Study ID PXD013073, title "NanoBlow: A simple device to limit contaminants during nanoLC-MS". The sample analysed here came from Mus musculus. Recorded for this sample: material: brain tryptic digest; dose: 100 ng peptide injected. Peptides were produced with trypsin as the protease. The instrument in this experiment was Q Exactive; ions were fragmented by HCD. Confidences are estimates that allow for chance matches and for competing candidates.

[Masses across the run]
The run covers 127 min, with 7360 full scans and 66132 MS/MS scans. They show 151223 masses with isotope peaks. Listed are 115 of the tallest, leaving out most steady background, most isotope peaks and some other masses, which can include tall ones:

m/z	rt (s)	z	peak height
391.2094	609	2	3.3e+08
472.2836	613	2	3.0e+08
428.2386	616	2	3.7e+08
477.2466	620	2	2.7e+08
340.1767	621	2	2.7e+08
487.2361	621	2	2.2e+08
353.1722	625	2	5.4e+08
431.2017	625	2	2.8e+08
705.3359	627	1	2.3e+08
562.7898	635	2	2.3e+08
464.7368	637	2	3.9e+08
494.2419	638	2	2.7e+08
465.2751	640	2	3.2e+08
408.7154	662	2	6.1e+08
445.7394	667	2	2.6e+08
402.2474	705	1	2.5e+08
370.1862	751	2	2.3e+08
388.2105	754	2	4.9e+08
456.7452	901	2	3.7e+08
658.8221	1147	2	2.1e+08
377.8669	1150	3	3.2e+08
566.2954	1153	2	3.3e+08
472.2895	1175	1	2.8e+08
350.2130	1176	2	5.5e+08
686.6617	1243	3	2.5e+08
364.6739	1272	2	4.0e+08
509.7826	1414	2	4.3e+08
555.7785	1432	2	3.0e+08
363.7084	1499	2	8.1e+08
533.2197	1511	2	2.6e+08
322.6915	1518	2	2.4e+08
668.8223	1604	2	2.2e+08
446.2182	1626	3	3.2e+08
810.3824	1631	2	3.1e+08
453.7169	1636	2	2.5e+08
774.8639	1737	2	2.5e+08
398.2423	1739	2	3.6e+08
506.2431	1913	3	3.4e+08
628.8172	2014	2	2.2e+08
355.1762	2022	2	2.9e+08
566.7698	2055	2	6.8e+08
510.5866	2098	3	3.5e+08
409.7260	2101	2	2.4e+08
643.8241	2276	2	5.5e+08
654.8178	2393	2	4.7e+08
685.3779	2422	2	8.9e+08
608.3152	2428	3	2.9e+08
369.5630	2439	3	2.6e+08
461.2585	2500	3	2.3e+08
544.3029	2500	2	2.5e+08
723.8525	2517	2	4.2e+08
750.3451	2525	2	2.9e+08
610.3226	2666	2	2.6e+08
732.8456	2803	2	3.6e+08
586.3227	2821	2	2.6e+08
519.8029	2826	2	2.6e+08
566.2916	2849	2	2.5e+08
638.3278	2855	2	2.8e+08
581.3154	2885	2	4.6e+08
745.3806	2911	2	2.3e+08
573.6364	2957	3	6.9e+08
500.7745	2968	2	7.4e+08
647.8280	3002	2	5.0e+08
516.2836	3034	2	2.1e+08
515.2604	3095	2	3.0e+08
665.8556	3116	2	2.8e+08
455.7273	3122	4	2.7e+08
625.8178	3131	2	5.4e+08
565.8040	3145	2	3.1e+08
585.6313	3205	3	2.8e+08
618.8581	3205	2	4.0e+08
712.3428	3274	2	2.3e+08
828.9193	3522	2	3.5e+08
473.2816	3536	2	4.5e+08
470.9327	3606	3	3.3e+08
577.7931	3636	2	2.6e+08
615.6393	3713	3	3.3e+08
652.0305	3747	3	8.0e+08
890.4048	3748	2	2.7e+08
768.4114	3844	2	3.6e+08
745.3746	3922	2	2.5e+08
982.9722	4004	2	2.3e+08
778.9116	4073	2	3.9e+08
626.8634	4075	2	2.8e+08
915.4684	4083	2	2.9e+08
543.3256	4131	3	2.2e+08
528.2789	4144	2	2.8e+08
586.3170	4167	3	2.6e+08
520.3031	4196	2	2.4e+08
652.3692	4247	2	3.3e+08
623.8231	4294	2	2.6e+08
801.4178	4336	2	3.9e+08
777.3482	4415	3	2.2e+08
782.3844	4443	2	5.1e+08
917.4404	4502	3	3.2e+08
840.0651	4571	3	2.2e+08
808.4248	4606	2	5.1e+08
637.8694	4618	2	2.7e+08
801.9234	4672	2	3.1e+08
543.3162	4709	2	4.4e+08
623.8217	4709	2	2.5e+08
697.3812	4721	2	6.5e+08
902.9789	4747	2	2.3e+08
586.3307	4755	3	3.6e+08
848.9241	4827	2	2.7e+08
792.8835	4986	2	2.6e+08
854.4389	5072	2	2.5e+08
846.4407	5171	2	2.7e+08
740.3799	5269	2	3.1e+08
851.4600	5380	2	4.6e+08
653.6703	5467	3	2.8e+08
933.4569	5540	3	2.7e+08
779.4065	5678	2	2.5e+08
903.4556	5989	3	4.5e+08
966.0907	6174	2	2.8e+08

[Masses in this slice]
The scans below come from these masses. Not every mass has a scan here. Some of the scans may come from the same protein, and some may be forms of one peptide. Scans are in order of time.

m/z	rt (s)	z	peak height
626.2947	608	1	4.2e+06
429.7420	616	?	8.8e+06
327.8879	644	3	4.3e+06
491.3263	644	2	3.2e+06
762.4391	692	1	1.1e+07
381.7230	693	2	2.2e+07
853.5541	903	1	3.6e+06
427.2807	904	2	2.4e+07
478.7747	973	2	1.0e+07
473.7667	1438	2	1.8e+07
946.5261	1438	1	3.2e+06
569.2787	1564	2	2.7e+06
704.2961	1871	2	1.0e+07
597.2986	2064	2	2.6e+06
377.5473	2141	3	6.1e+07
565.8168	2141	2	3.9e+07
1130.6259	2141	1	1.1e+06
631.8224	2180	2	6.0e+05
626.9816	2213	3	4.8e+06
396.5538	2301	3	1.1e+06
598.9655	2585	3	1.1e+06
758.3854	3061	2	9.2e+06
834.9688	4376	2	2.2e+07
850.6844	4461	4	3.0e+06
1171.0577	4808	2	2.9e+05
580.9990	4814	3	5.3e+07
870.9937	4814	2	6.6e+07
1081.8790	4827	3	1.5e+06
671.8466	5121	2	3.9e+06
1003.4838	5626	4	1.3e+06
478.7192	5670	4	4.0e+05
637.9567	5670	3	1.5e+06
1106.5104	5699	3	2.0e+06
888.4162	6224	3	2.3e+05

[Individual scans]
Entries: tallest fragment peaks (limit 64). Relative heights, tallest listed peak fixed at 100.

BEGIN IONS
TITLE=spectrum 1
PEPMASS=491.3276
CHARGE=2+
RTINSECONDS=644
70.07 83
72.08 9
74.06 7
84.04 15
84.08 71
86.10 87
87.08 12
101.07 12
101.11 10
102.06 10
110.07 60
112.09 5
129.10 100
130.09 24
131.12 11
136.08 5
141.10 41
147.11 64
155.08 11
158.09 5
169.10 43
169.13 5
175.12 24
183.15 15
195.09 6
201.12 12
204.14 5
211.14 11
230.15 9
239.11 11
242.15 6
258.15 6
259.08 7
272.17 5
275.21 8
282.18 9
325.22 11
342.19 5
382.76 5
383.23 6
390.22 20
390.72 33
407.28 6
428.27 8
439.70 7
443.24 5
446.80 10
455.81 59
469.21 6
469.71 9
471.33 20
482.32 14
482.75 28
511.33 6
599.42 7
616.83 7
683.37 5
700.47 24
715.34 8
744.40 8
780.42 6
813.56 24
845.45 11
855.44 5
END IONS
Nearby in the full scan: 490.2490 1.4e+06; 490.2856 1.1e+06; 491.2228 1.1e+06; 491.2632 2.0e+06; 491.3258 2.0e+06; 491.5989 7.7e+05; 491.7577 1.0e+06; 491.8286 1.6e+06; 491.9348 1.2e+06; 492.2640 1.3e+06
Putative peptide: APLTKPVKK (99%)
Protein: Cell cycle exit and neuronal differentiation protein 1 (Cend1, Q9JKC6)
Identified fragments: 147.11 -> y1, 275.21 -> y2, 471.33 -> y4, 599.42 -> y5, 700.47 -> y6, 813.56 -> y7, 407.28 -> y7++, 455.81 -> y8++, 169.10 -> b2, 282.18 -> b3, 383.23 -> b4, 511.33 -> b5, 129.10 -> y1-H2O, 130.09 -> y1-NH3, 446.80 -> y8-H2O++, 141.10 -> a2, 482.32 -> precursor-H2O++, 183.15 -> int(PL-CO), 211.14 -> int(PL), 230.15 -> int(TK), 325.22 -> int(KPV), 70.07 -> Imm-P, 72.08 -> Imm-V, 74.06 -> Imm-T, 84.08 -> Imm-K-NH3, 86.10 -> Imm-L/I, 101.11 -> Imm-K

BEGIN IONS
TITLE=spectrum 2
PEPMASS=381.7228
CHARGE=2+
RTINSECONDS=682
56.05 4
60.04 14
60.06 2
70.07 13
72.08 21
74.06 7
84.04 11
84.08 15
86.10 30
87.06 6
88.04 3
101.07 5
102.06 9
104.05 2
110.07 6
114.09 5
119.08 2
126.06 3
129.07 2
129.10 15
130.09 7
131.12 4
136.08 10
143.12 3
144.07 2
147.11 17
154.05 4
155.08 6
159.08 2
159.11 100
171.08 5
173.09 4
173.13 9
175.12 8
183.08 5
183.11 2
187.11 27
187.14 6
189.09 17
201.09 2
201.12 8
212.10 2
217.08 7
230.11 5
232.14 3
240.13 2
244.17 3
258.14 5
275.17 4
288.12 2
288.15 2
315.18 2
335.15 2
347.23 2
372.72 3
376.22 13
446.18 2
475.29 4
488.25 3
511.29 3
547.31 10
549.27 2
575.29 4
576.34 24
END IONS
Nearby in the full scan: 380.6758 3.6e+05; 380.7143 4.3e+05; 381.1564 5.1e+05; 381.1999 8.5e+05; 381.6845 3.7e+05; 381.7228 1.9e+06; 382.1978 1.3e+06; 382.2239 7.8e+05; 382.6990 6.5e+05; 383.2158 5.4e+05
Putative peptide: SVTVTQK (98%)
Protein: Neurofilament medium polypeptide (Nefm, P08553)
Identified fragments: 147.11 -> y1, 275.17 -> y2, 376.22 -> y3, 475.29 -> y4, 576.34 -> y5, 187.11 -> b2, 288.15 -> b3, 129.10 -> y1-H2O, 130.09 -> y1-NH3, 258.14 -> y2-NH3, 60.04 -> a1, 159.11 -> a2, 372.72 -> precursor-H2O++, 173.13 -> int(VT-CO), 183.11 -> int(VT-H2O), 201.12 -> int(VT), 212.10 -> int(TQ-H2O), 230.11 -> int(TQ), 72.08 -> Imm-V, 74.06 -> Imm-T, 84.04 -> Imm-Q-NH3, 84.08 -> Imm-K-NH3, 101.07 -> Imm-Q

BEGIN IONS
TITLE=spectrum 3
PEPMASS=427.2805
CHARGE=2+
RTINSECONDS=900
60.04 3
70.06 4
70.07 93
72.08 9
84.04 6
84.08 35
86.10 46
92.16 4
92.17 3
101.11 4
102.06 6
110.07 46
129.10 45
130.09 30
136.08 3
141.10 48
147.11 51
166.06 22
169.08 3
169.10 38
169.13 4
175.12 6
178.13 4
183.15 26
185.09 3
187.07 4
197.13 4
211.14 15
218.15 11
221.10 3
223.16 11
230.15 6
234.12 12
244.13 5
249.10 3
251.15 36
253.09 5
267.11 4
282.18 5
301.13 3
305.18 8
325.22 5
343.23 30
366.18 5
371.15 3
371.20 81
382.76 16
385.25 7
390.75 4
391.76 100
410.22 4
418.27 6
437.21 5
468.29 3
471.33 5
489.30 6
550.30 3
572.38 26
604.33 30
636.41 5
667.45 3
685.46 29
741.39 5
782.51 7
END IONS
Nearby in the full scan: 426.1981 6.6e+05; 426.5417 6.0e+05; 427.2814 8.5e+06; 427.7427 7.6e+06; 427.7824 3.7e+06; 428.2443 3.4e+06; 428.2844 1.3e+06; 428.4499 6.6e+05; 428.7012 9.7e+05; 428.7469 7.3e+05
Against scan 1, this peptide measures about 128.09 Da lighter. Shared peaks include scan 1's b2, b3 and y1. Shifted by that mass, divided by the ion's charge: that scan's y4 to 343.23 (y3 here), y5 to 471.33 (y4 here), y6 to 572.38 (y5 here), y7 to 685.46 (y6 here), y8++ to 391.76 (y7++ here).
Putative peptide: APLTKPVK (99%)
Protein: Cell cycle exit and neuronal differentiation protein 1 (Cend1, Q9JKC6)
Identified fragments: 147.11 -> y1, 343.23 -> y3, 471.33 -> y4, 572.38 -> y5, 685.46 -> y6, 782.51 -> y7, 391.76 -> y7++, 169.10 -> b2, 282.18 -> b3, 129.10 -> y1-H2O, 130.09 -> y1-NH3, 325.22 -> y3-H2O, 667.45 -> y6-H2O, 382.76 -> y7-H2O++, 141.10 -> a2, 418.27 -> precursor-H2O++, 169.13 -> int(PV-CO), 183.15 -> int(PL-CO), 197.13 -> int(PV), 211.14 -> int(PL), 230.15 -> int(TK), 636.41 -> int(PLTKPV), 70.07 -> Imm-P, 72.08 -> Imm-V, 84.08 -> Imm-K-NH3, 86.10 -> Imm-L/I, 101.11 -> Imm-K

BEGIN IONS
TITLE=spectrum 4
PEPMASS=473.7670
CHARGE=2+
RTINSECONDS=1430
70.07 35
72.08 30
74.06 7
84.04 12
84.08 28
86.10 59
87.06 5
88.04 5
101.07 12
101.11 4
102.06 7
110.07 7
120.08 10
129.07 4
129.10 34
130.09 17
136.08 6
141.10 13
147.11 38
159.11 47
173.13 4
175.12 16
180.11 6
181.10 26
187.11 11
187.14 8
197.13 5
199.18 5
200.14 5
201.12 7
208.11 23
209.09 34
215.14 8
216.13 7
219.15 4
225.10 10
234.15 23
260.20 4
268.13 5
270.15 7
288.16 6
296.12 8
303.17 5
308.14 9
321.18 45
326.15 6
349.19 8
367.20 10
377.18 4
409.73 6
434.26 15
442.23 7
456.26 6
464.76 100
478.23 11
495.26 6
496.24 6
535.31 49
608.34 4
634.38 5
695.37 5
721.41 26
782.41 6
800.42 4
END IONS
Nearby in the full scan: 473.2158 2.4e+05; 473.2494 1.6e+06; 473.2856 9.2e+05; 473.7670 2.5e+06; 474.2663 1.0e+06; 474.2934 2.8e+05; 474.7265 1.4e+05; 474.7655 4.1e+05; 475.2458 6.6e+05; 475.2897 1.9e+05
Putative peptide: QPSVTISSK (99%)
Protein: Neurofilament medium polypeptide (Nefm, P08553)
Identified fragments: 147.11 -> y1, 234.15 -> y2, 321.18 -> y3, 434.26 -> y4, 535.31 -> y5, 634.38 -> y6, 721.41 -> y7, 409.73 -> y8++, 800.42 -> b8, 129.10 -> y1-H2O, 130.09 -> y1-NH3, 216.13 -> y2-H2O, 303.17 -> y3-H2O, 208.11 -> b2-H2O, 209.09 -> b2-NH3, 296.12 -> b3-NH3, 495.26 -> b5-H2O, 496.24 -> b5-NH3, 608.34 -> b6-H2O, 695.37 -> b7-H2O, 782.41 -> b8-H2O, 101.07 -> a1, 464.76 -> precursor-H2O++, 159.11 -> int(SV-CO), 173.13 -> int(VT-CO), 187.11 -> int(SV), 187.14 -> int(TI-CO), 197.13 -> int(TI-H2O), 201.12 -> int(VT), 215.14 -> int(TI), 270.15 -> int(SVT-H2O), 288.16 -> int(SVT), 70.07 -> Imm-P, 72.08 -> Imm-V, 74.06 -> Imm-T, 84.04 -> Imm-Q-NH3, 84.08 -> Imm-K-NH3, 86.10 -> Imm-L/I, 101.11 -> Imm-K

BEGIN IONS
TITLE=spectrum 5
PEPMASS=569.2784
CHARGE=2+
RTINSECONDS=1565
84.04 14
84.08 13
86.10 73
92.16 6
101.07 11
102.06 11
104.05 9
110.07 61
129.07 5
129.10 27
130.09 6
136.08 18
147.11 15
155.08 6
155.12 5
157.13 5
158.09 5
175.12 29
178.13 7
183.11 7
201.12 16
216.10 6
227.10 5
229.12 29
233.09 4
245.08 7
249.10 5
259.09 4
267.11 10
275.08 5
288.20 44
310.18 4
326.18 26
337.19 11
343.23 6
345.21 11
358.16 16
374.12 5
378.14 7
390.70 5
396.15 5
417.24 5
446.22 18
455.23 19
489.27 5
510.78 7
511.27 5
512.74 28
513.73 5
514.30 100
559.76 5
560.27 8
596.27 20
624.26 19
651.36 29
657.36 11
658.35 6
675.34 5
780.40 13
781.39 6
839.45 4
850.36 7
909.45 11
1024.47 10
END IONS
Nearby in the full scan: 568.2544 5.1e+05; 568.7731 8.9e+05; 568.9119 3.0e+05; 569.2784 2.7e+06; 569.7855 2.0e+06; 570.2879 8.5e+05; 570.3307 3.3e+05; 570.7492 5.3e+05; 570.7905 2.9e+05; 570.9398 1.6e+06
Putative peptide: LDEEHPELR (99%)
Protein: Secernin-1 (Scrn1, Q9CZC8)
Identified fragments: 175.12 -> y1, 288.20 -> y2, 417.24 -> y3, 514.30 -> y4, 651.36 -> y5, 326.18 -> y5++, 780.40 -> y6, 909.45 -> y7, 455.23 -> y7++, 1024.47 -> y8, 512.74 -> y8++, 229.12 -> b2, 358.16 -> b3, 624.26 -> b5, 850.36 -> b7, 158.09 -> y1-NH3, 446.22 -> y7-H2O++, 201.12 -> a2, 596.27 -> a5, 560.27 -> precursor-H2O++, 227.10 -> int(PE), 245.08 -> int(DE), 249.10 -> int(EH-H2O), 259.09 -> int(EE), 267.11 -> int(EH), 374.12 -> int(DEE), 378.14 -> int(EEH-H2O), 396.15 -> int(EEH), 84.04 -> Imm-E-H2O, 86.10 -> Imm-L/I, 102.06 -> Imm-E, 110.07 -> Imm-H

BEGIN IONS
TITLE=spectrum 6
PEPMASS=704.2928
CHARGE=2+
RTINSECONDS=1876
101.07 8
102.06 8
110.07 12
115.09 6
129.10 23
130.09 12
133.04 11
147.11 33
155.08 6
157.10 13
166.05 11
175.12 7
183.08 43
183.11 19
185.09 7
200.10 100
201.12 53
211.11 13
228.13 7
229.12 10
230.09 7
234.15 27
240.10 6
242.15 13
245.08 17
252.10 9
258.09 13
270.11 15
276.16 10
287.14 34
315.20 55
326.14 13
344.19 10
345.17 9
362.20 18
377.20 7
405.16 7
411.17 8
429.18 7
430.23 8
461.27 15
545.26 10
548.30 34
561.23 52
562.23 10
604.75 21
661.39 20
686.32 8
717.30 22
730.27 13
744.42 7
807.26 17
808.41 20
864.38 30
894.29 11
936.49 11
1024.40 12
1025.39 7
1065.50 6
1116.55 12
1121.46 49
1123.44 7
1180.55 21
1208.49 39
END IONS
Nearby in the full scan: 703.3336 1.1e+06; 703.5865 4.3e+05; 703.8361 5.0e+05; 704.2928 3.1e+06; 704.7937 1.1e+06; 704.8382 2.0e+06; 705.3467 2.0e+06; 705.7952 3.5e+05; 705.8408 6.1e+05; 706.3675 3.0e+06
Putative peptide: AQSPC(cam)FGDDDPAK (90%)
Protein: Secernin-1 (Scrn1, Q9CZC8)
Identified fragments: 147.11 -> y1, 315.20 -> y3, 430.23 -> y4, 545.26 -> y5, 717.30 -> y7, 864.38 -> y8, 1024.40 -> y9, 1121.46 -> y10, 561.23 -> y10++, 1208.49 -> y11, 604.75 -> y11++, 200.10 -> b2, 287.14 -> b3, 129.10 -> y1-H2O, 130.09 -> y1-NH3, 201.12 -> y2-NH3, 183.08 -> b2-NH3, 270.11 -> b3-NH3, 157.10 -> int(SP-CO), 185.09 -> int(SP), 230.09 -> int(PC(cam)-CO), 258.09 -> int(PC(cam)), 101.07 -> Imm-Q, 133.04 -> Imm-C(cam)
Further peaks fit a co-eluting peptide: EVDEQM(ox)LSVQSK (2+, m/z 704.84): 229.12 -> b2, 234.15 -> y2, 362.20 -> y3, 461.27 -> y4, 548.30 -> y5, 661.39 -> y6, 936.49 -> y8, 1180.55 -> y10

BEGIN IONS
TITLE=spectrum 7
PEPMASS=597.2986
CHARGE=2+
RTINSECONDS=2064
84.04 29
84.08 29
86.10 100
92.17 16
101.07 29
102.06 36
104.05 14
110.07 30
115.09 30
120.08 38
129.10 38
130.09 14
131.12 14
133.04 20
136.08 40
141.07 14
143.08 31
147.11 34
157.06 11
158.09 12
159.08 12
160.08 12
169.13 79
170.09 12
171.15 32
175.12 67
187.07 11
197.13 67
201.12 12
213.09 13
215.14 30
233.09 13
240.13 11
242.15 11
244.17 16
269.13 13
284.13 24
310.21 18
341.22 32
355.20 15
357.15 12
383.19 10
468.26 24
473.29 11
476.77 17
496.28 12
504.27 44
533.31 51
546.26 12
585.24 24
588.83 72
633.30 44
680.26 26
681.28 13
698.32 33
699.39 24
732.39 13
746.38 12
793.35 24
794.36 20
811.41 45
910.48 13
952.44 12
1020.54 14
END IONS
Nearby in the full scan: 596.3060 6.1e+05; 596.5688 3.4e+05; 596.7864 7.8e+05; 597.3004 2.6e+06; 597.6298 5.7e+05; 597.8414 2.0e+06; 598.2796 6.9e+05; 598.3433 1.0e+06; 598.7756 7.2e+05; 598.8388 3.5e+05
Putative peptide: ADPVLLNNHSN (99%)
Protein: Cell cycle exit and neuronal differentiation protein 1 (Cend1, Q9JKC6)
Identified fragments: 357.15 -> y3, 585.24 -> y5, 698.32 -> y6, 811.41 -> y7, 910.48 -> y8, 504.27 -> y9++, 187.07 -> b2, 284.13 -> b3, 383.19 -> b4, 496.28 -> b5, 159.08 -> a2, 355.20 -> a4, 310.21 -> int(PVL), 341.22 -> int(LLN), 86.10 -> Imm-L/I, 110.07 -> Imm-H

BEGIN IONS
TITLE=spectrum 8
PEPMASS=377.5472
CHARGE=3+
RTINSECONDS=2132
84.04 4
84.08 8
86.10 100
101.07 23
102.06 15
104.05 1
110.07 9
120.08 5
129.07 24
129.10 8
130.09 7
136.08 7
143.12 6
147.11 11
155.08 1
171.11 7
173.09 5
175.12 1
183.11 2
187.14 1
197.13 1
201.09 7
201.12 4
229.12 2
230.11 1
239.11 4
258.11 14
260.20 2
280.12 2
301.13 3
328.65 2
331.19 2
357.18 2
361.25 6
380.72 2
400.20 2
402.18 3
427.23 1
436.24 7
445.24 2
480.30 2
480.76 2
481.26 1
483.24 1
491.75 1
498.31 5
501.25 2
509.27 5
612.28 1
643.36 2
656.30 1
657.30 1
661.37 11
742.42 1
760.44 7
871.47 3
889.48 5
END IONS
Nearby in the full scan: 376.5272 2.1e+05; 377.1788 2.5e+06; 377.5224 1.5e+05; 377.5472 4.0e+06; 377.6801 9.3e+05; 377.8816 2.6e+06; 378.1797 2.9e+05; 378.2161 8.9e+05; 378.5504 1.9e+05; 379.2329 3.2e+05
Putative peptide: LGAEVYHTLK (99%)
Protein: Gamma-enolase (Eno2, P17183)
Identified fragments: 147.11 -> y1, 260.20 -> y2, 361.25 -> y3, 498.31 -> y4, 661.37 -> y5, 331.19 -> y5++, 760.44 -> y6, 380.72 -> y6++, 889.48 -> y7, 445.24 -> y7++, 480.76 -> y8++, 509.27 -> y9++, 171.11 -> b2, 129.10 -> y1-H2O, 130.09 -> y1-NH3, 480.30 -> y4-H2O, 643.36 -> y5-H2O, 742.42 -> y6-H2O, 871.47 -> y7-H2O, 436.24 -> y7-H2O++, 143.12 -> a2, 101.07 -> int(GA-CO), 129.07 -> int(GA), 173.09 -> int(AE-CO), 201.09 -> int(AE), 201.12 -> int(EV-CO), 229.12 -> int(EV), 239.11 -> int(HT), 258.11 -> int(GAE), 301.13 -> int(YH), 357.18 -> int(GAEV), 400.20 -> int(VYH), 402.18 -> int(YHT), 501.25 -> int(VYHT), 84.04 -> Imm-E-H2O, 84.08 -> Imm-K-NH3, 86.10 -> Imm-L/I, 102.06 -> Imm-E, 110.07 -> Imm-H, 136.08 -> Imm-Y

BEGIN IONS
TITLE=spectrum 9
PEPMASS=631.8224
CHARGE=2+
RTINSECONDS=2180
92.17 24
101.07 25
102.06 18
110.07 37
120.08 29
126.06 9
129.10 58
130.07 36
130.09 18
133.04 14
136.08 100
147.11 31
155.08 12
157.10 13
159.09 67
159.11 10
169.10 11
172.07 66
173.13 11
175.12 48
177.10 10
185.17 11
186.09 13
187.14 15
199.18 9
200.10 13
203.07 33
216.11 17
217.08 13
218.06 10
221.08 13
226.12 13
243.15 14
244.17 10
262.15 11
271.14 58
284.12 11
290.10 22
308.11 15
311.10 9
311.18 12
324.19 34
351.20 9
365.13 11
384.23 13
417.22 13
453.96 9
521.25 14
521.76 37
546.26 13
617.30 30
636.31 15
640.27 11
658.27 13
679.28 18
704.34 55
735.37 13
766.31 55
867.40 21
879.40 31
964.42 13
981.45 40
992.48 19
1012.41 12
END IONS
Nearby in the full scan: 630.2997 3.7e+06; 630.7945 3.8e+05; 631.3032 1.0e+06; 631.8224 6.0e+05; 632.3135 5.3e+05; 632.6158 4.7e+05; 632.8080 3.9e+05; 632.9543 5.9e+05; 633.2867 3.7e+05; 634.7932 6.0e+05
Putative peptide: GNVLLSSGEAC(cam)R (90%)
Protein: N-alpha-acetyltransferase 10 (Naa10, Q9QY36)
Identified fragments: 175.12 -> y1, 679.28 -> y6, 766.31 -> y7, 879.40 -> y8, 992.48 -> y9, 172.07 -> b2, 271.14 -> b3, 384.23 -> b4, 243.15 -> a3, 102.06 -> Imm-E, 133.04 -> Imm-C(cam)

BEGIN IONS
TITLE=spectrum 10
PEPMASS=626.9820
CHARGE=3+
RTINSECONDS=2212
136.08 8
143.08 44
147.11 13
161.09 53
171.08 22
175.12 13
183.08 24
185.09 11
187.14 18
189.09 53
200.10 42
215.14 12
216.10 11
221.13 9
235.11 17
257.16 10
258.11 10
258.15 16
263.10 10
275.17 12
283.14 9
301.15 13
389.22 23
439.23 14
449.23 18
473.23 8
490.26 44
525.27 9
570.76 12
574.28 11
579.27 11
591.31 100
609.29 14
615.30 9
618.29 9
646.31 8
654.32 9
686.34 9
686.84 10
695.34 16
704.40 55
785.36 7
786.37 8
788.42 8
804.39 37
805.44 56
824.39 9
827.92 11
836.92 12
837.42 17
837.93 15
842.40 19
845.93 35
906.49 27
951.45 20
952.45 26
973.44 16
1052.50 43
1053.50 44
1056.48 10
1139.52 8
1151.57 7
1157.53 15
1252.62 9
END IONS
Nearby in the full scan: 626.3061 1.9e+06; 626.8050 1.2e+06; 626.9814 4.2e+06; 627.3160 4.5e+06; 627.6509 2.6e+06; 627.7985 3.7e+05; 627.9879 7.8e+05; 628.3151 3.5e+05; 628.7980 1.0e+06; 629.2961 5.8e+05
Putative peptide: STSTLHTNMTTLTTNQK (99%)
Protein: NADH-ubiquinone oxidoreductase chain 5 (Mtnd5, P03921)
Identified fragments: 147.11 -> y1, 275.17 -> y2, 389.22 -> y3, 490.26 -> y4, 591.31 -> y5, 704.40 -> y6, 805.44 -> y7, 906.49 -> y8, 1151.57 -> y10, 1252.62 -> y11, 845.93 -> y15++, 189.09 -> b2, 842.40 -> b8, 973.44 -> b9, 695.34 -> b13++, 257.16 -> y2-H2O, 258.15 -> y2-NH3, 473.23 -> y4-NH3, 574.28 -> y5-NH3, 788.42 -> y7-NH3, 836.92 -> y15-H2O++, 837.42 -> y15-NH3++, 171.08 -> b2-H2O, 258.11 -> b3-H2O, 824.39 -> b8-H2O, 1056.48 -> b10-H2O, 1157.53 -> b11-H2O, 579.27 -> b11-H2O++, 161.09 -> a2, 187.14 -> int(TL-CO), 215.14 -> int(TL), 216.10 -> int(TN), 439.23 -> int(STLH)

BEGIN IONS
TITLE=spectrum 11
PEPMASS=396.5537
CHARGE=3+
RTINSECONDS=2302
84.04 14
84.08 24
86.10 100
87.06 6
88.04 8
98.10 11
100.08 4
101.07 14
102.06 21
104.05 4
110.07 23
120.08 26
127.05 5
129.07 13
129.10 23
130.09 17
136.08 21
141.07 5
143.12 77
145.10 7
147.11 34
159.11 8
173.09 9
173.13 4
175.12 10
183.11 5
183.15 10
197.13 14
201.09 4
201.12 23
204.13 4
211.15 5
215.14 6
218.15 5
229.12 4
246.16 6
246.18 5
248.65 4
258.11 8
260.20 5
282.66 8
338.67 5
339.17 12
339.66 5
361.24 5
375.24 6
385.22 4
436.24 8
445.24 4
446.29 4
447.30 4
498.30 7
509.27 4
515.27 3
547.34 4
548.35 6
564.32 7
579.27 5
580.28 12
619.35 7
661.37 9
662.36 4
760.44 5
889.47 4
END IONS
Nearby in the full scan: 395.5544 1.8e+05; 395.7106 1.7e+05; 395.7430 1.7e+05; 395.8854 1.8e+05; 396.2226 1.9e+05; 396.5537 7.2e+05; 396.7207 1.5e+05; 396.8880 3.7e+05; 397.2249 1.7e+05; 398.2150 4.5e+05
Against scan 8, this peptide measures about 57.02 Da heavier. The peaks in common include scan 8's y2, y3, y4, y5, y6, y7, y7++ and y9++.
Putative peptide: (cam)-LGAEVYHTLK (70%)
Protein: Gamma-enolase (Eno2, P17183), if the peptide is right
Identified fragments: 147.11 -> y1, 260.20 -> y2, 361.24 -> y3, 498.30 -> y4, 661.37 -> y5, 760.44 -> y6, 889.47 -> y7, 445.24 -> y7++, 509.27 -> y9++, 129.10 -> y1-H2O, 130.09 -> y1-NH3, 436.24 -> y7-H2O++, 143.12 -> a1, 101.07 -> int(GA-CO), 129.07 -> int(GA), 173.09 -> int(AE-CO), 197.13 -> int(TL-H2O), 201.09 -> int(AE), 201.12 -> int(EV-CO), 215.14 -> int(TL), 229.12 -> int(EV), 258.11 -> int(GAE), 84.04 -> Imm-E-H2O, 84.08 -> Imm-K-NH3, 86.10 -> Imm-L/I, 102.06 -> Imm-E, 110.07 -> Imm-H, 136.08 -> Imm-Y

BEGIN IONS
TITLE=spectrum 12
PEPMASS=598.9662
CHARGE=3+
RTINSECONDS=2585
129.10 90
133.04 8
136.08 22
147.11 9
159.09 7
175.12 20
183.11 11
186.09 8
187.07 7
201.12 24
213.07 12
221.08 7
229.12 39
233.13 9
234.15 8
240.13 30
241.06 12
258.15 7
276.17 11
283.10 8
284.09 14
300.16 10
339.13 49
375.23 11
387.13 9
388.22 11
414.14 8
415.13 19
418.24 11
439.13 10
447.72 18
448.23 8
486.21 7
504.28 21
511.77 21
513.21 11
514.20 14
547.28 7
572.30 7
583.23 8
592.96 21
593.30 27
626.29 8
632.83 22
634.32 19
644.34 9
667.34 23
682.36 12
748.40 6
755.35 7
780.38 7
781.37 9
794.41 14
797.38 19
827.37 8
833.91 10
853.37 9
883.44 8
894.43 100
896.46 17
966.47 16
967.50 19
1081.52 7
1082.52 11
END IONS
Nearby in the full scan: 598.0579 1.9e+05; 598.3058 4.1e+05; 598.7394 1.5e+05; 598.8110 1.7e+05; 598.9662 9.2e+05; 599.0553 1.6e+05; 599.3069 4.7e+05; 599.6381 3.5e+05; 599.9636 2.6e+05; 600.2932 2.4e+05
Putative peptide: QGDMVLEKPYSEATAR (99%)
Protein: Mitochondrial inner membrane m-AAA protease component AFG3L2 (Afg3l2, Q8JZQ2)
Identified fragments: 175.12 -> y1, 418.24 -> y4, 547.28 -> y5, 634.32 -> y6, 797.38 -> y7, 894.43 -> y8, 447.72 -> y8++, 511.77 -> y9++, 632.83 -> y11++, 682.36 -> y12++, 833.91 -> y15++, 186.09 -> b2, 283.10 -> b3-H2O, 284.09 -> b3-NH3, 414.14 -> b4-H2O, 415.13 -> b4-NH3, 513.21 -> b5-H2O, 514.20 -> b5-NH3, 626.29 -> b6-H2O, 883.44 -> b8-H2O, 592.96 -> precursor-H2O+++, 240.13 -> int(EK-H2O), 258.15 -> int(EK), 136.08 -> Imm-Y, 593.30 -> precursor-H2O+++ 13C

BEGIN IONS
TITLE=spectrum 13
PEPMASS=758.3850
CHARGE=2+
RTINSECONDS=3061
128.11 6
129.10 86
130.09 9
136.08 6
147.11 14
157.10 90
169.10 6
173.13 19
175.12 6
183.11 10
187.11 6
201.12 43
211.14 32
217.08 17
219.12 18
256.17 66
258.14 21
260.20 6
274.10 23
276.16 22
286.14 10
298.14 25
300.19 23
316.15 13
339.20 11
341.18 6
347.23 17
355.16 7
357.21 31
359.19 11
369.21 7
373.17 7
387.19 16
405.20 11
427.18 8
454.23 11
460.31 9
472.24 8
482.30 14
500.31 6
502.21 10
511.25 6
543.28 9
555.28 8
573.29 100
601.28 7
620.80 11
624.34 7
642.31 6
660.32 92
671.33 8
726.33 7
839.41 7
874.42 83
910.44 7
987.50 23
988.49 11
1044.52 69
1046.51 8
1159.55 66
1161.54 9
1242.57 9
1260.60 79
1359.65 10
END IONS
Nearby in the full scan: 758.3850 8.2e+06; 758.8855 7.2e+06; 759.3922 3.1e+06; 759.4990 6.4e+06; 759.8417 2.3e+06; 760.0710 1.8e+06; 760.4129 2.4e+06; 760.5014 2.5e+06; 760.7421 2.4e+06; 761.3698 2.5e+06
Putative peptide: GVVTN(deam)GLDVSPAEEK (99%)
Protein: Neurofilament medium polypeptide (Nefm, P08553)
Identified fragments: 147.11 -> y1, 276.16 -> y2, 405.20 -> y3, 573.29 -> y5, 660.32 -> y6, 874.42 -> y8, 987.50 -> y9, 1044.52 -> y10, 1159.55 -> y11, 1260.60 -> y12, 157.10 -> b2, 256.17 -> b3, 357.21 -> b4, 472.24 -> b5, 130.09 -> y1-NH3, 258.14 -> y2-H2O, 387.19 -> y3-H2O, 555.28 -> y5-H2O, 642.31 -> y6-H2O, 671.33 -> y13-H2O++, 339.20 -> b4-H2O, 454.23 -> b5-H2O, 511.25 -> b6-H2O, 624.34 -> b7-H2O, 839.41 -> b9-NH3, 129.10 -> a2, 169.10 -> int(PA), 173.13 -> int(VT-CO), 183.11 -> int(VT-H2O), 187.11 -> int(VS), 201.12 -> int(VT), 217.08 -> int(TN(deam)), 274.10 -> int(TN(deam)G), 286.14 -> int(N(deam)GL), 298.14 -> int(PAE), 300.19 -> int(VVT), 316.15 -> int(VTN(deam)), 373.17 -> int(VTN(deam)G), 427.18 -> int(PAEE)

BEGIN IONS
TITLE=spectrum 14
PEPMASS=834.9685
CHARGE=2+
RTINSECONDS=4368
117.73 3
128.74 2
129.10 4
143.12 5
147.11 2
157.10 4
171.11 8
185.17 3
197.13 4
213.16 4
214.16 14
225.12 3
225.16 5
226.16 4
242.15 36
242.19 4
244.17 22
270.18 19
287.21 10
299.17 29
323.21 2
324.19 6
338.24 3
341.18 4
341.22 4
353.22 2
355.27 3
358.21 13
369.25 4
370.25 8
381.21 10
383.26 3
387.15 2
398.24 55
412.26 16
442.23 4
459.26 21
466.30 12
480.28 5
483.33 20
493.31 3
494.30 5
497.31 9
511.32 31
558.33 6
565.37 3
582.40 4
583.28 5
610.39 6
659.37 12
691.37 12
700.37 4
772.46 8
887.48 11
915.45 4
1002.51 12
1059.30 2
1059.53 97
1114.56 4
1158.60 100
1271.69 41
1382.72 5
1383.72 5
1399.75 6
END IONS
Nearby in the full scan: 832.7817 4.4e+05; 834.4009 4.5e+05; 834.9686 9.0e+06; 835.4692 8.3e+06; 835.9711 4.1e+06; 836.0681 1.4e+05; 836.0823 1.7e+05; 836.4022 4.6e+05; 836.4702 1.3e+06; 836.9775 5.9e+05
Putative peptide: VGIQIVGDDLTVTNPK (99%)
Protein: Gamma-enolase (Eno2, P17183)
Identified fragments: 147.11 -> y1, 244.17 -> y2, 358.21 -> y3, 459.26 -> y4, 558.33 -> y5, 659.37 -> y6, 772.46 -> y7, 887.48 -> y8, 1002.51 -> y9, 1059.53 -> y10, 1158.60 -> y11, 1271.69 -> y12, 1399.75 -> y13, 700.37 -> y13++, 157.10 -> b2, 270.18 -> b3, 398.24 -> b4, 511.32 -> b5, 610.39 -> b6, 226.16 -> y2-H2O, 341.18 -> y3-NH3, 442.23 -> y4-NH3, 1382.72 -> y13-NH3, 691.37 -> y13-H2O++, 381.21 -> b4-NH3, 493.31 -> b5-H2O, 494.30 -> b5-NH3, 129.10 -> a2, 242.19 -> a3, 370.25 -> a4, 483.33 -> a5, 582.40 -> a6, 143.12 -> int(GI-CO), 171.11 -> int(GI), 185.17 -> int(IV-CO), 213.16 -> int(IV), 214.16 -> int(IQ-CO), 242.15 -> int(IQ), 299.17 -> int(GIQ), 341.22 -> int(QIV), 387.15 -> int(VGDD), 412.26 -> int(GIQI), 1383.72 -> y13-NH3 13C

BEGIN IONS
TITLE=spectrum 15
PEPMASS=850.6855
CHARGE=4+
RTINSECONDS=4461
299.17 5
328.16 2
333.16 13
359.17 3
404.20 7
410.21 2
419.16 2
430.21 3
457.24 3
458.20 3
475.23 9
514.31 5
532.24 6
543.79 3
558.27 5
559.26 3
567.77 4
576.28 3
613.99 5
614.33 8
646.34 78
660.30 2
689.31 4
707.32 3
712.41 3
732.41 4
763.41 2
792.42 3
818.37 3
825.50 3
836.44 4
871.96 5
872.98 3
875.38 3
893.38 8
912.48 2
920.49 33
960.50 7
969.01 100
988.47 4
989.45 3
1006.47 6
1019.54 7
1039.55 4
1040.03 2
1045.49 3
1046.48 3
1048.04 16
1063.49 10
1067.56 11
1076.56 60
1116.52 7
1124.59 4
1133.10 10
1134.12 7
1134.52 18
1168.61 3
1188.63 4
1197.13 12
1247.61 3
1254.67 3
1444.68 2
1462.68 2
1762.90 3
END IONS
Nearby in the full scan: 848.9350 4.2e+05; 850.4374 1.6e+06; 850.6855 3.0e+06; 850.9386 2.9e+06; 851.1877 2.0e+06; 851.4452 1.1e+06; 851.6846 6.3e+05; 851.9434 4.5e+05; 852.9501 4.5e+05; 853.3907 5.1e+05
Putative peptide: FGQAATMEGIGAIGGTPPAFNRPAPGAEFAPNKR isolated at M+1 (90%)
Protein: Non-POU domain-containing octamer-binding protein (Nono, Q99K48)
Identified fragments: 514.31 -> y4, 732.41 -> y6, 543.79 -> y10++, 1254.67 -> y12, 836.44 -> y15++, 871.96 -> y16++, 920.49 -> y17++, 613.99 -> y17+++, 969.01 -> y18++, 646.34 -> y18+++, 1019.54 -> y19++, 1048.04 -> y20++, 1076.56 -> y21++, 1133.10 -> y22++, 1168.61 -> y23++, 1197.13 -> y24++, 333.16 -> b3, 404.20 -> b4, 475.23 -> b5, 576.28 -> b6, 707.32 -> b7, 893.38 -> b9, 1006.47 -> b10, 1063.49 -> b11, 1134.52 -> b12, 1247.61 -> b13, 960.50 -> y18-NH3++, 1039.55 -> y20-NH3++, 1067.56 -> y21-H2O++, 1124.59 -> y22-NH3++, 1188.63 -> y24-NH3++, 458.20 -> b5-NH3, 558.27 -> b6-H2O, 559.26 -> b6-NH3, 689.31 -> b7-H2O, 875.38 -> b9-H2O, 988.47 -> b10-H2O, 989.45 -> b10-NH3, 1045.49 -> b11-H2O, 1046.48 -> b11-NH3, 1116.52 -> b12-H2O, 1444.68 -> b16-H2O, 299.17 -> int(GIGA), 328.16 -> int(GQAA), 419.16 -> int(TMEG), 430.21 -> int(PAFN), 614.33 -> y17+++ 13C

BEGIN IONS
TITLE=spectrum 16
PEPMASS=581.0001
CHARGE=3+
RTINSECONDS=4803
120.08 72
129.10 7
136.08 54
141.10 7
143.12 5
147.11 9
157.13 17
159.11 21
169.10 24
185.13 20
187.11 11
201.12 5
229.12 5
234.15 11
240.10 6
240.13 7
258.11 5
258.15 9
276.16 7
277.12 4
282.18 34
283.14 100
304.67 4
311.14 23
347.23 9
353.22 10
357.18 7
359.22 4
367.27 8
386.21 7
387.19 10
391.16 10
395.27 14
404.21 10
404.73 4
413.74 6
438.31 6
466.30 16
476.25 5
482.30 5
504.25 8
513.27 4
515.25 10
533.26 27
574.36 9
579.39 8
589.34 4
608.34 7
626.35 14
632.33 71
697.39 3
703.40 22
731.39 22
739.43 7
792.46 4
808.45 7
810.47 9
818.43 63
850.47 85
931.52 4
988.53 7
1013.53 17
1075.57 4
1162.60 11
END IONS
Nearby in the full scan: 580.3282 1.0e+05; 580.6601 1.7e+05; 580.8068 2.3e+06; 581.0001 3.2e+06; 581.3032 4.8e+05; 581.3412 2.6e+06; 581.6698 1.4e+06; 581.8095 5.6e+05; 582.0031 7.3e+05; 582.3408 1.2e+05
Putative peptide: IAPALISSGISVVEQEK (99%)
Protein: Gamma-enolase (Eno2, P17183)
Identified fragments: 147.11 -> y1, 276.16 -> y2, 404.21 -> y3, 533.26 -> y4, 632.33 -> y5, 731.39 -> y6, 818.43 -> y7, 931.52 -> y8, 988.53 -> y9, 1075.57 -> y10, 1162.60 -> y11, 185.13 -> b2, 282.18 -> b3, 353.22 -> b4, 466.30 -> b5, 579.39 -> b6, 810.47 -> b9, 129.10 -> y1-H2O, 258.15 -> y2-H2O, 386.21 -> y3-H2O, 387.19 -> y3-NH3, 515.25 -> y4-H2O, 792.46 -> b9-H2O, 157.13 -> a2, 438.31 -> a5, 240.13 -> int(APA), 357.18 -> int(VEQ), 395.27 -> int(PALI), 482.30 -> int(PALIS)
Further peaks fit a co-eluting peptide: FYFENLLSK (2+, m/z 580.81): 234.15 -> y2, 311.14 -> b2, 347.23 -> y3, 574.36 -> y5, 703.40 -> y6, 850.47 -> y7, 1013.53 -> y8

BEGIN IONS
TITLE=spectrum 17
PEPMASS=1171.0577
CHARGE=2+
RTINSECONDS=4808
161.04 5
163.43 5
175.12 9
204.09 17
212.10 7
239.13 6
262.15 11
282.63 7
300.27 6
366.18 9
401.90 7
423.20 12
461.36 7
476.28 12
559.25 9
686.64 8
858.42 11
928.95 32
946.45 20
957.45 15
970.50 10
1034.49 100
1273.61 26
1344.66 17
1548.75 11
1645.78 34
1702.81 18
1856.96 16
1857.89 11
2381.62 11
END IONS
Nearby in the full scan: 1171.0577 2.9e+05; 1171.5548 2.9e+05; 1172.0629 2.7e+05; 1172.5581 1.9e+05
Putative peptide: DASPGGPGGPGFASTDISMYTLSR (99%)
Protein: Voltage-dependent calcium channel gamma-8 subunit (Cacng8, Q8VHW2)
Identified fragments: 175.12 -> y1, 262.15 -> y2, 476.28 -> y4, 970.50 -> y8, 1273.61 -> y11, 1344.66 -> y12, 1548.75 -> y14, 1645.78 -> y15, 1702.81 -> y16, 928.95 -> y18++, 957.45 -> y19++, 1034.49 -> y21++, 212.10 -> int(PGG), 366.18 -> int(PGGPG), 423.20 -> int(PGGPGG)

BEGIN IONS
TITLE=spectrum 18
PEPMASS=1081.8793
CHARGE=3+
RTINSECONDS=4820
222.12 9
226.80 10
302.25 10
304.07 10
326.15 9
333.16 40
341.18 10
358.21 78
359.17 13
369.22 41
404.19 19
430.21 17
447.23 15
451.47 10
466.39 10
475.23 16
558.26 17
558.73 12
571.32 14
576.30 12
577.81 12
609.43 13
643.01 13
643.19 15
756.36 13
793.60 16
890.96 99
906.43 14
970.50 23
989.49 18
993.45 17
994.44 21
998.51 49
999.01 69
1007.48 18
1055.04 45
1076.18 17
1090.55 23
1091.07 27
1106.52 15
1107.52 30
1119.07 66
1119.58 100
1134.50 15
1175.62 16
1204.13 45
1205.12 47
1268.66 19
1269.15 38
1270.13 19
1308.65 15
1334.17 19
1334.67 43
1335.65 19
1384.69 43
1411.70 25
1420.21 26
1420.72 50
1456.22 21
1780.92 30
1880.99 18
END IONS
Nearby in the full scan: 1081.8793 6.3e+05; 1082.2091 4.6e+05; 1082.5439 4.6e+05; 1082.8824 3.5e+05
Putative peptide: FGQAATMEGIGAIGGTPPAFNRPAPGAEFAPNK isolated at M+1 (90%)
Protein: Non-POU domain-containing octamer-binding protein (Nono, Q99K48)
Identified fragments: 358.21 -> y3, 1780.92 -> y17, 890.96 -> y17++, 998.51 -> y20++, 1055.04 -> y21++, 1090.55 -> y22++, 1119.07 -> y23++, 1175.62 -> y24++, 1204.13 -> y25++, 1268.66 -> y26++, 1384.69 -> y28++, 1420.21 -> y29++, 333.16 -> b3, 404.19 -> b4, 475.23 -> b5, 1334.17 -> b28++, 341.18 -> y3-NH3, 989.49 -> y20-H2O++, 1411.70 -> y29-NH3++, 558.26 -> b6-H2O, 447.23 -> a5, 430.21 -> int(PAFN), 999.01 -> y20++ 13C, 1119.58 -> y23++ 13C, 1334.67 -> b28++ 13C

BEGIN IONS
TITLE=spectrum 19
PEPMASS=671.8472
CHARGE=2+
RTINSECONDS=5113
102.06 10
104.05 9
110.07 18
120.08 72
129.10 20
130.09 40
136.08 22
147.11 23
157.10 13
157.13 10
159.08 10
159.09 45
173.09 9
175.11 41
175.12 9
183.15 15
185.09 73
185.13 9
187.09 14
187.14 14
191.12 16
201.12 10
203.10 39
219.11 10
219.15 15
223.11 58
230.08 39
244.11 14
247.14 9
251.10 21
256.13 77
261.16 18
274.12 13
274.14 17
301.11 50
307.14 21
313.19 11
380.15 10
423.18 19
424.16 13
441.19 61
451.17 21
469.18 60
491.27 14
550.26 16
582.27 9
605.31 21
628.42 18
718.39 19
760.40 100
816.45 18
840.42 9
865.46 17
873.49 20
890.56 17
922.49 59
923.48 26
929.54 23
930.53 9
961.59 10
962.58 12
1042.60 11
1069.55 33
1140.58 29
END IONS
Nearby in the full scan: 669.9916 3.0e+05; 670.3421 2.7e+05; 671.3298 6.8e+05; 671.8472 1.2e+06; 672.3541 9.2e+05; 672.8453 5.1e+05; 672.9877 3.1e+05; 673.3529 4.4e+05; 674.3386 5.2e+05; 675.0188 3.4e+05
Putative peptide: TTAFGFLNALC(cam)K (99%)
Protein: Synaptic vesicle glycoprotein 2A (Sv2a, Q9JIS5)
Identified fragments: 147.11 -> y1, 307.14 -> y2, 491.27 -> y4, 605.31 -> y5, 718.39 -> y6, 865.46 -> y7, 922.49 -> y8, 1069.55 -> y9, 1140.58 -> y10, 203.10 -> b2, 274.14 -> b3, 923.48 -> b9, 129.10 -> y1-H2O, 130.09 -> y1-NH3, 185.09 -> b2-H2O, 256.13 -> b3-H2O, 175.11 -> a2, 120.08 -> Imm-F

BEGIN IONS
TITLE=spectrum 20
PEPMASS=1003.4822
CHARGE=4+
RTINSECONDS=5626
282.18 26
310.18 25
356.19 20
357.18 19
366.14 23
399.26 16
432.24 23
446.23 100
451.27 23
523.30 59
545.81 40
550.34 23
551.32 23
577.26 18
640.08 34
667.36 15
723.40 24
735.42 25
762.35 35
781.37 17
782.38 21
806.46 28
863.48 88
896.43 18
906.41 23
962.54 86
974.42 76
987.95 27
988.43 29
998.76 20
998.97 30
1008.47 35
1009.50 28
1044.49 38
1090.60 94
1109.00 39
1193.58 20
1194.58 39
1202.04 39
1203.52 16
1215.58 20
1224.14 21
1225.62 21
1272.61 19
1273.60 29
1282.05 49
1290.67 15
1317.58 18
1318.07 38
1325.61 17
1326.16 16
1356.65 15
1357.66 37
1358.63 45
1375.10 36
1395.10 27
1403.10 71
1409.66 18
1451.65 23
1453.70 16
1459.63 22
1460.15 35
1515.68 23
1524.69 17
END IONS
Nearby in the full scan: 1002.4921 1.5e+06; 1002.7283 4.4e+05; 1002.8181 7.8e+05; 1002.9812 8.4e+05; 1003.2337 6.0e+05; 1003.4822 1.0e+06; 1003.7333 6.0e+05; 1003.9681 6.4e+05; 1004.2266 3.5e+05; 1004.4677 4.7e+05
Putative peptide: none found

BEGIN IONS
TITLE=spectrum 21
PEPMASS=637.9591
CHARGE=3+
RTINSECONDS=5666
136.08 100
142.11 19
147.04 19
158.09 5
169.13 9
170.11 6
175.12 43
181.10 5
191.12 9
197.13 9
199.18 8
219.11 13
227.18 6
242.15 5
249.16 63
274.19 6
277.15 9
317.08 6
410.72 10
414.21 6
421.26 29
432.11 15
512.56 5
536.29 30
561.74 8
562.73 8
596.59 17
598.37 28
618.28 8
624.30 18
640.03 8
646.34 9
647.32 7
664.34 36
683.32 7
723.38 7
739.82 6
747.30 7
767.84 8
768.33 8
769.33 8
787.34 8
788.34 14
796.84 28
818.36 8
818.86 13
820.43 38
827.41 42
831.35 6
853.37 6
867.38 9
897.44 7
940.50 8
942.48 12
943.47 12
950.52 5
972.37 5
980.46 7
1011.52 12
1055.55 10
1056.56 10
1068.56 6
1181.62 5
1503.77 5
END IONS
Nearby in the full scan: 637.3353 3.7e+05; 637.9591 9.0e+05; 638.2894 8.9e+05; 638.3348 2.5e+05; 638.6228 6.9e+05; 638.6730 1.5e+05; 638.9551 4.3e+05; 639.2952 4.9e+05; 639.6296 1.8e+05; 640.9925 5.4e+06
Putative peptide: YITGDQLGALYQDFVR and an iron(III) ion in place of three protons (+52.911 Da), position not fixed by the fragments (90%)
Protein: Gamma-enolase (Eno2, P17183)
Identified fragments: 175.12 -> y1, 274.19 -> y2, 421.26 -> y3, 536.29 -> y4, 664.34 -> y5, 827.41 -> y6, 414.21 -> y6++, 940.50 -> y7, 1011.52 -> y8, 1068.56 -> y9, 1181.62 -> y10, 767.84 -> y13++, 818.36 -> y14++, 277.15 -> b2, 972.37 -> b9, 158.09 -> y1-NH3, 647.32 -> y5-NH3, 646.34 -> y11-H2O++, 249.16 -> a2, 242.15 -> int(QL), 136.08 -> Imm-Y, 818.86 -> y14++ 13C

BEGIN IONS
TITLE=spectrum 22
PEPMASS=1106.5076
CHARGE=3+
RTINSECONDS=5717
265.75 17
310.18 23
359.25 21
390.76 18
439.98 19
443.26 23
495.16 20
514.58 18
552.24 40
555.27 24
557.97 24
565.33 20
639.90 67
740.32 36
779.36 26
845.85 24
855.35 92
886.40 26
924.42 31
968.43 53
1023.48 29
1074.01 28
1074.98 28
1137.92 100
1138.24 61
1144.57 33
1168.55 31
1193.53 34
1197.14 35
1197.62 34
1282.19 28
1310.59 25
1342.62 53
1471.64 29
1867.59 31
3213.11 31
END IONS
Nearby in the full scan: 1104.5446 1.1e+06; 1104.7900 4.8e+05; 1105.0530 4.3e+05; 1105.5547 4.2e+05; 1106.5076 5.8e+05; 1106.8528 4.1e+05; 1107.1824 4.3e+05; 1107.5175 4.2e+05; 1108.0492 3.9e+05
Putative peptide: LAYSSAMLSSAESSLDFSQSSSLLN(deam)GGSGGDYK (60%)
Protein: Neurofilament medium polypeptide (Nefm, P08553), if the peptide is right
Identified fragments: 310.18 -> y2, 740.32 -> y8, 855.35 -> y9, 968.43 -> y10, 1168.55 -> y12, 1342.62 -> y14, 779.36 -> y16++

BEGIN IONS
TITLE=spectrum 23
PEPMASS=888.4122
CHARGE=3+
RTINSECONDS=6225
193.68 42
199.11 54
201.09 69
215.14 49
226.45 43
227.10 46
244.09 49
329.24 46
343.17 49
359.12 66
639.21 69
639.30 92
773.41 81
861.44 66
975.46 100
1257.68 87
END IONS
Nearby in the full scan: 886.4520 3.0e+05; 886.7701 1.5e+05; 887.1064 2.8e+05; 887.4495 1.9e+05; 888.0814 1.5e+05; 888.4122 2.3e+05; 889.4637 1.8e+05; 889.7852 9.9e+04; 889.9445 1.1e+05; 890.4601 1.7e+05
Putative peptide: NEDLAELLN(deam)GMDEELDSPEELGTK isolated at M+1 (35%) / NEDLAELLNGMDEELDSPEELGTK isolated at M+2 (25%)
Either deamidation, or the instrument picked a heavier isotope.
Protein: Ankyrin-3 (Ank3, G5E8K5), if the peptide is right
Identified fragments for the leading candidate: 773.41 -> y7, 975.46 -> y9, 244.09 -> b2, 359.12 -> b3

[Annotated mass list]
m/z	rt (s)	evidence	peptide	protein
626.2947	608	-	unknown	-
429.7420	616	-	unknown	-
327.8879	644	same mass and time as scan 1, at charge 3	APLTKPVKK	Cend1
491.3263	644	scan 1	APLTKPVKK	Cend1
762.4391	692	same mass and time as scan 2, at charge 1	SVTVTQK	Nefm
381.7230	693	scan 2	SVTVTQK	Nefm
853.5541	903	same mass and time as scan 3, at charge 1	APLTKPVK	Cend1
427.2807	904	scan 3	APLTKPVK	Cend1
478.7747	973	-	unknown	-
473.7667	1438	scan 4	QPSVTISSK	Nefm
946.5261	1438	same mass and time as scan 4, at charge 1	QPSVTISSK	Nefm
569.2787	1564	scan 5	LDEEHPELR	Scrn1
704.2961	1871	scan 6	AQSPC(cam)FGDDDPAK	Scrn1
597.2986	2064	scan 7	ADPVLLNNHSN	Cend1
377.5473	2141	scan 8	LGAEVYHTLK	Eno2
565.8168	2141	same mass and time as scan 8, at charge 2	LGAEVYHTLK	Eno2
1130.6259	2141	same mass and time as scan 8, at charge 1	LGAEVYHTLK	Eno2
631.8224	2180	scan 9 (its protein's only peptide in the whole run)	GNVLLSSGEAC(cam)R	Naa10 (rests on one peptide)
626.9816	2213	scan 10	STSTLHTNMTTLTTNQK	Mtnd5
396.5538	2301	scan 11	(cam)-LGAEVYHTLK (uncertain)	Eno2, if the peptide is right
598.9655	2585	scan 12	QGDMVLEKPYSEATAR	Afg3l2
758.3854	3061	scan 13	GVVTN(deam)GLDVSPAEEK	Nefm
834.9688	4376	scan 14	VGIQIVGDDLTVTNPK	Eno2
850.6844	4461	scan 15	FGQAATMEGIGAIGGTPPAFNRPAPGAEFAPNKR isolated at M+1	Nono
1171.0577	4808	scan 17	DASPGGPGGPGFASTDISMYTLSR	Cacng8
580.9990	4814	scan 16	IAPALISSGISVVEQEK	Eno2
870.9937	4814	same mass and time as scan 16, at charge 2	IAPALISSGISVVEQEK	Eno2
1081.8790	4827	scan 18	FGQAATMEGIGAIGGTPPAFNRPAPGAEFAPNK isolated at M+1	Nono
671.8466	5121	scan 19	TTAFGFLNALC(cam)K	Sv2a
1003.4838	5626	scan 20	unknown	-
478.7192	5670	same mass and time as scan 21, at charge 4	YITGDQLGALYQDFVR with an iron(III) ion in place of three protons (+52.911 Da) (unlocalised)	Eno2
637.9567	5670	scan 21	YITGDQLGALYQDFVR and an iron(III) ion in place of three protons (+52.911 Da), position not fixed by the fragments	Eno2
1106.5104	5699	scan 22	LAYSSAMLSSAESSLDFSQSSSLLN(deam)GGSGGDYK (uncertain)	Nefm, if the peptide is right
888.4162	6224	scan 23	NEDLAELLN(deam)GMDEELDSPEELGTK isolated at M+1 (only a guess)	Ank3, if the peptide is right

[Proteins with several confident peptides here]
- Scans 1, 3 and 7: 3 peptides of Cell cycle exit and neuronal differentiation protein 1 (Cend1, Q9JKC6). These scans cover residues 34-42 and 67-77 of its 149 residues.
- Scans 2, 4 and 13: 3 peptides of Neurofilament medium polypeptide (Nefm, P08553). These scans cover residues 426-434, 760-774 and 808-814 of its 848 residues. Scan 22 may belong here too.
- Scans 5 and 6: 2 peptides of Secernin-1 (Scrn1, Q9CZC8). These scans cover residues 197-205 and 320-332 of its 414 residues.
- Scans 8, 14, 16 and 21: 4 peptides of Gamma-enolase (Eno2, P17183). These scans cover residues 73-89, 184-193, 270-285 and 311-326 of its 434 residues. Scan 11 may belong here too.
- Scans 15 and 18: 2 peptides of Non-POU domain-containing octamer-binding protein (Nono, Q99K48). These scans cover residues 437-470 of its 473 residues.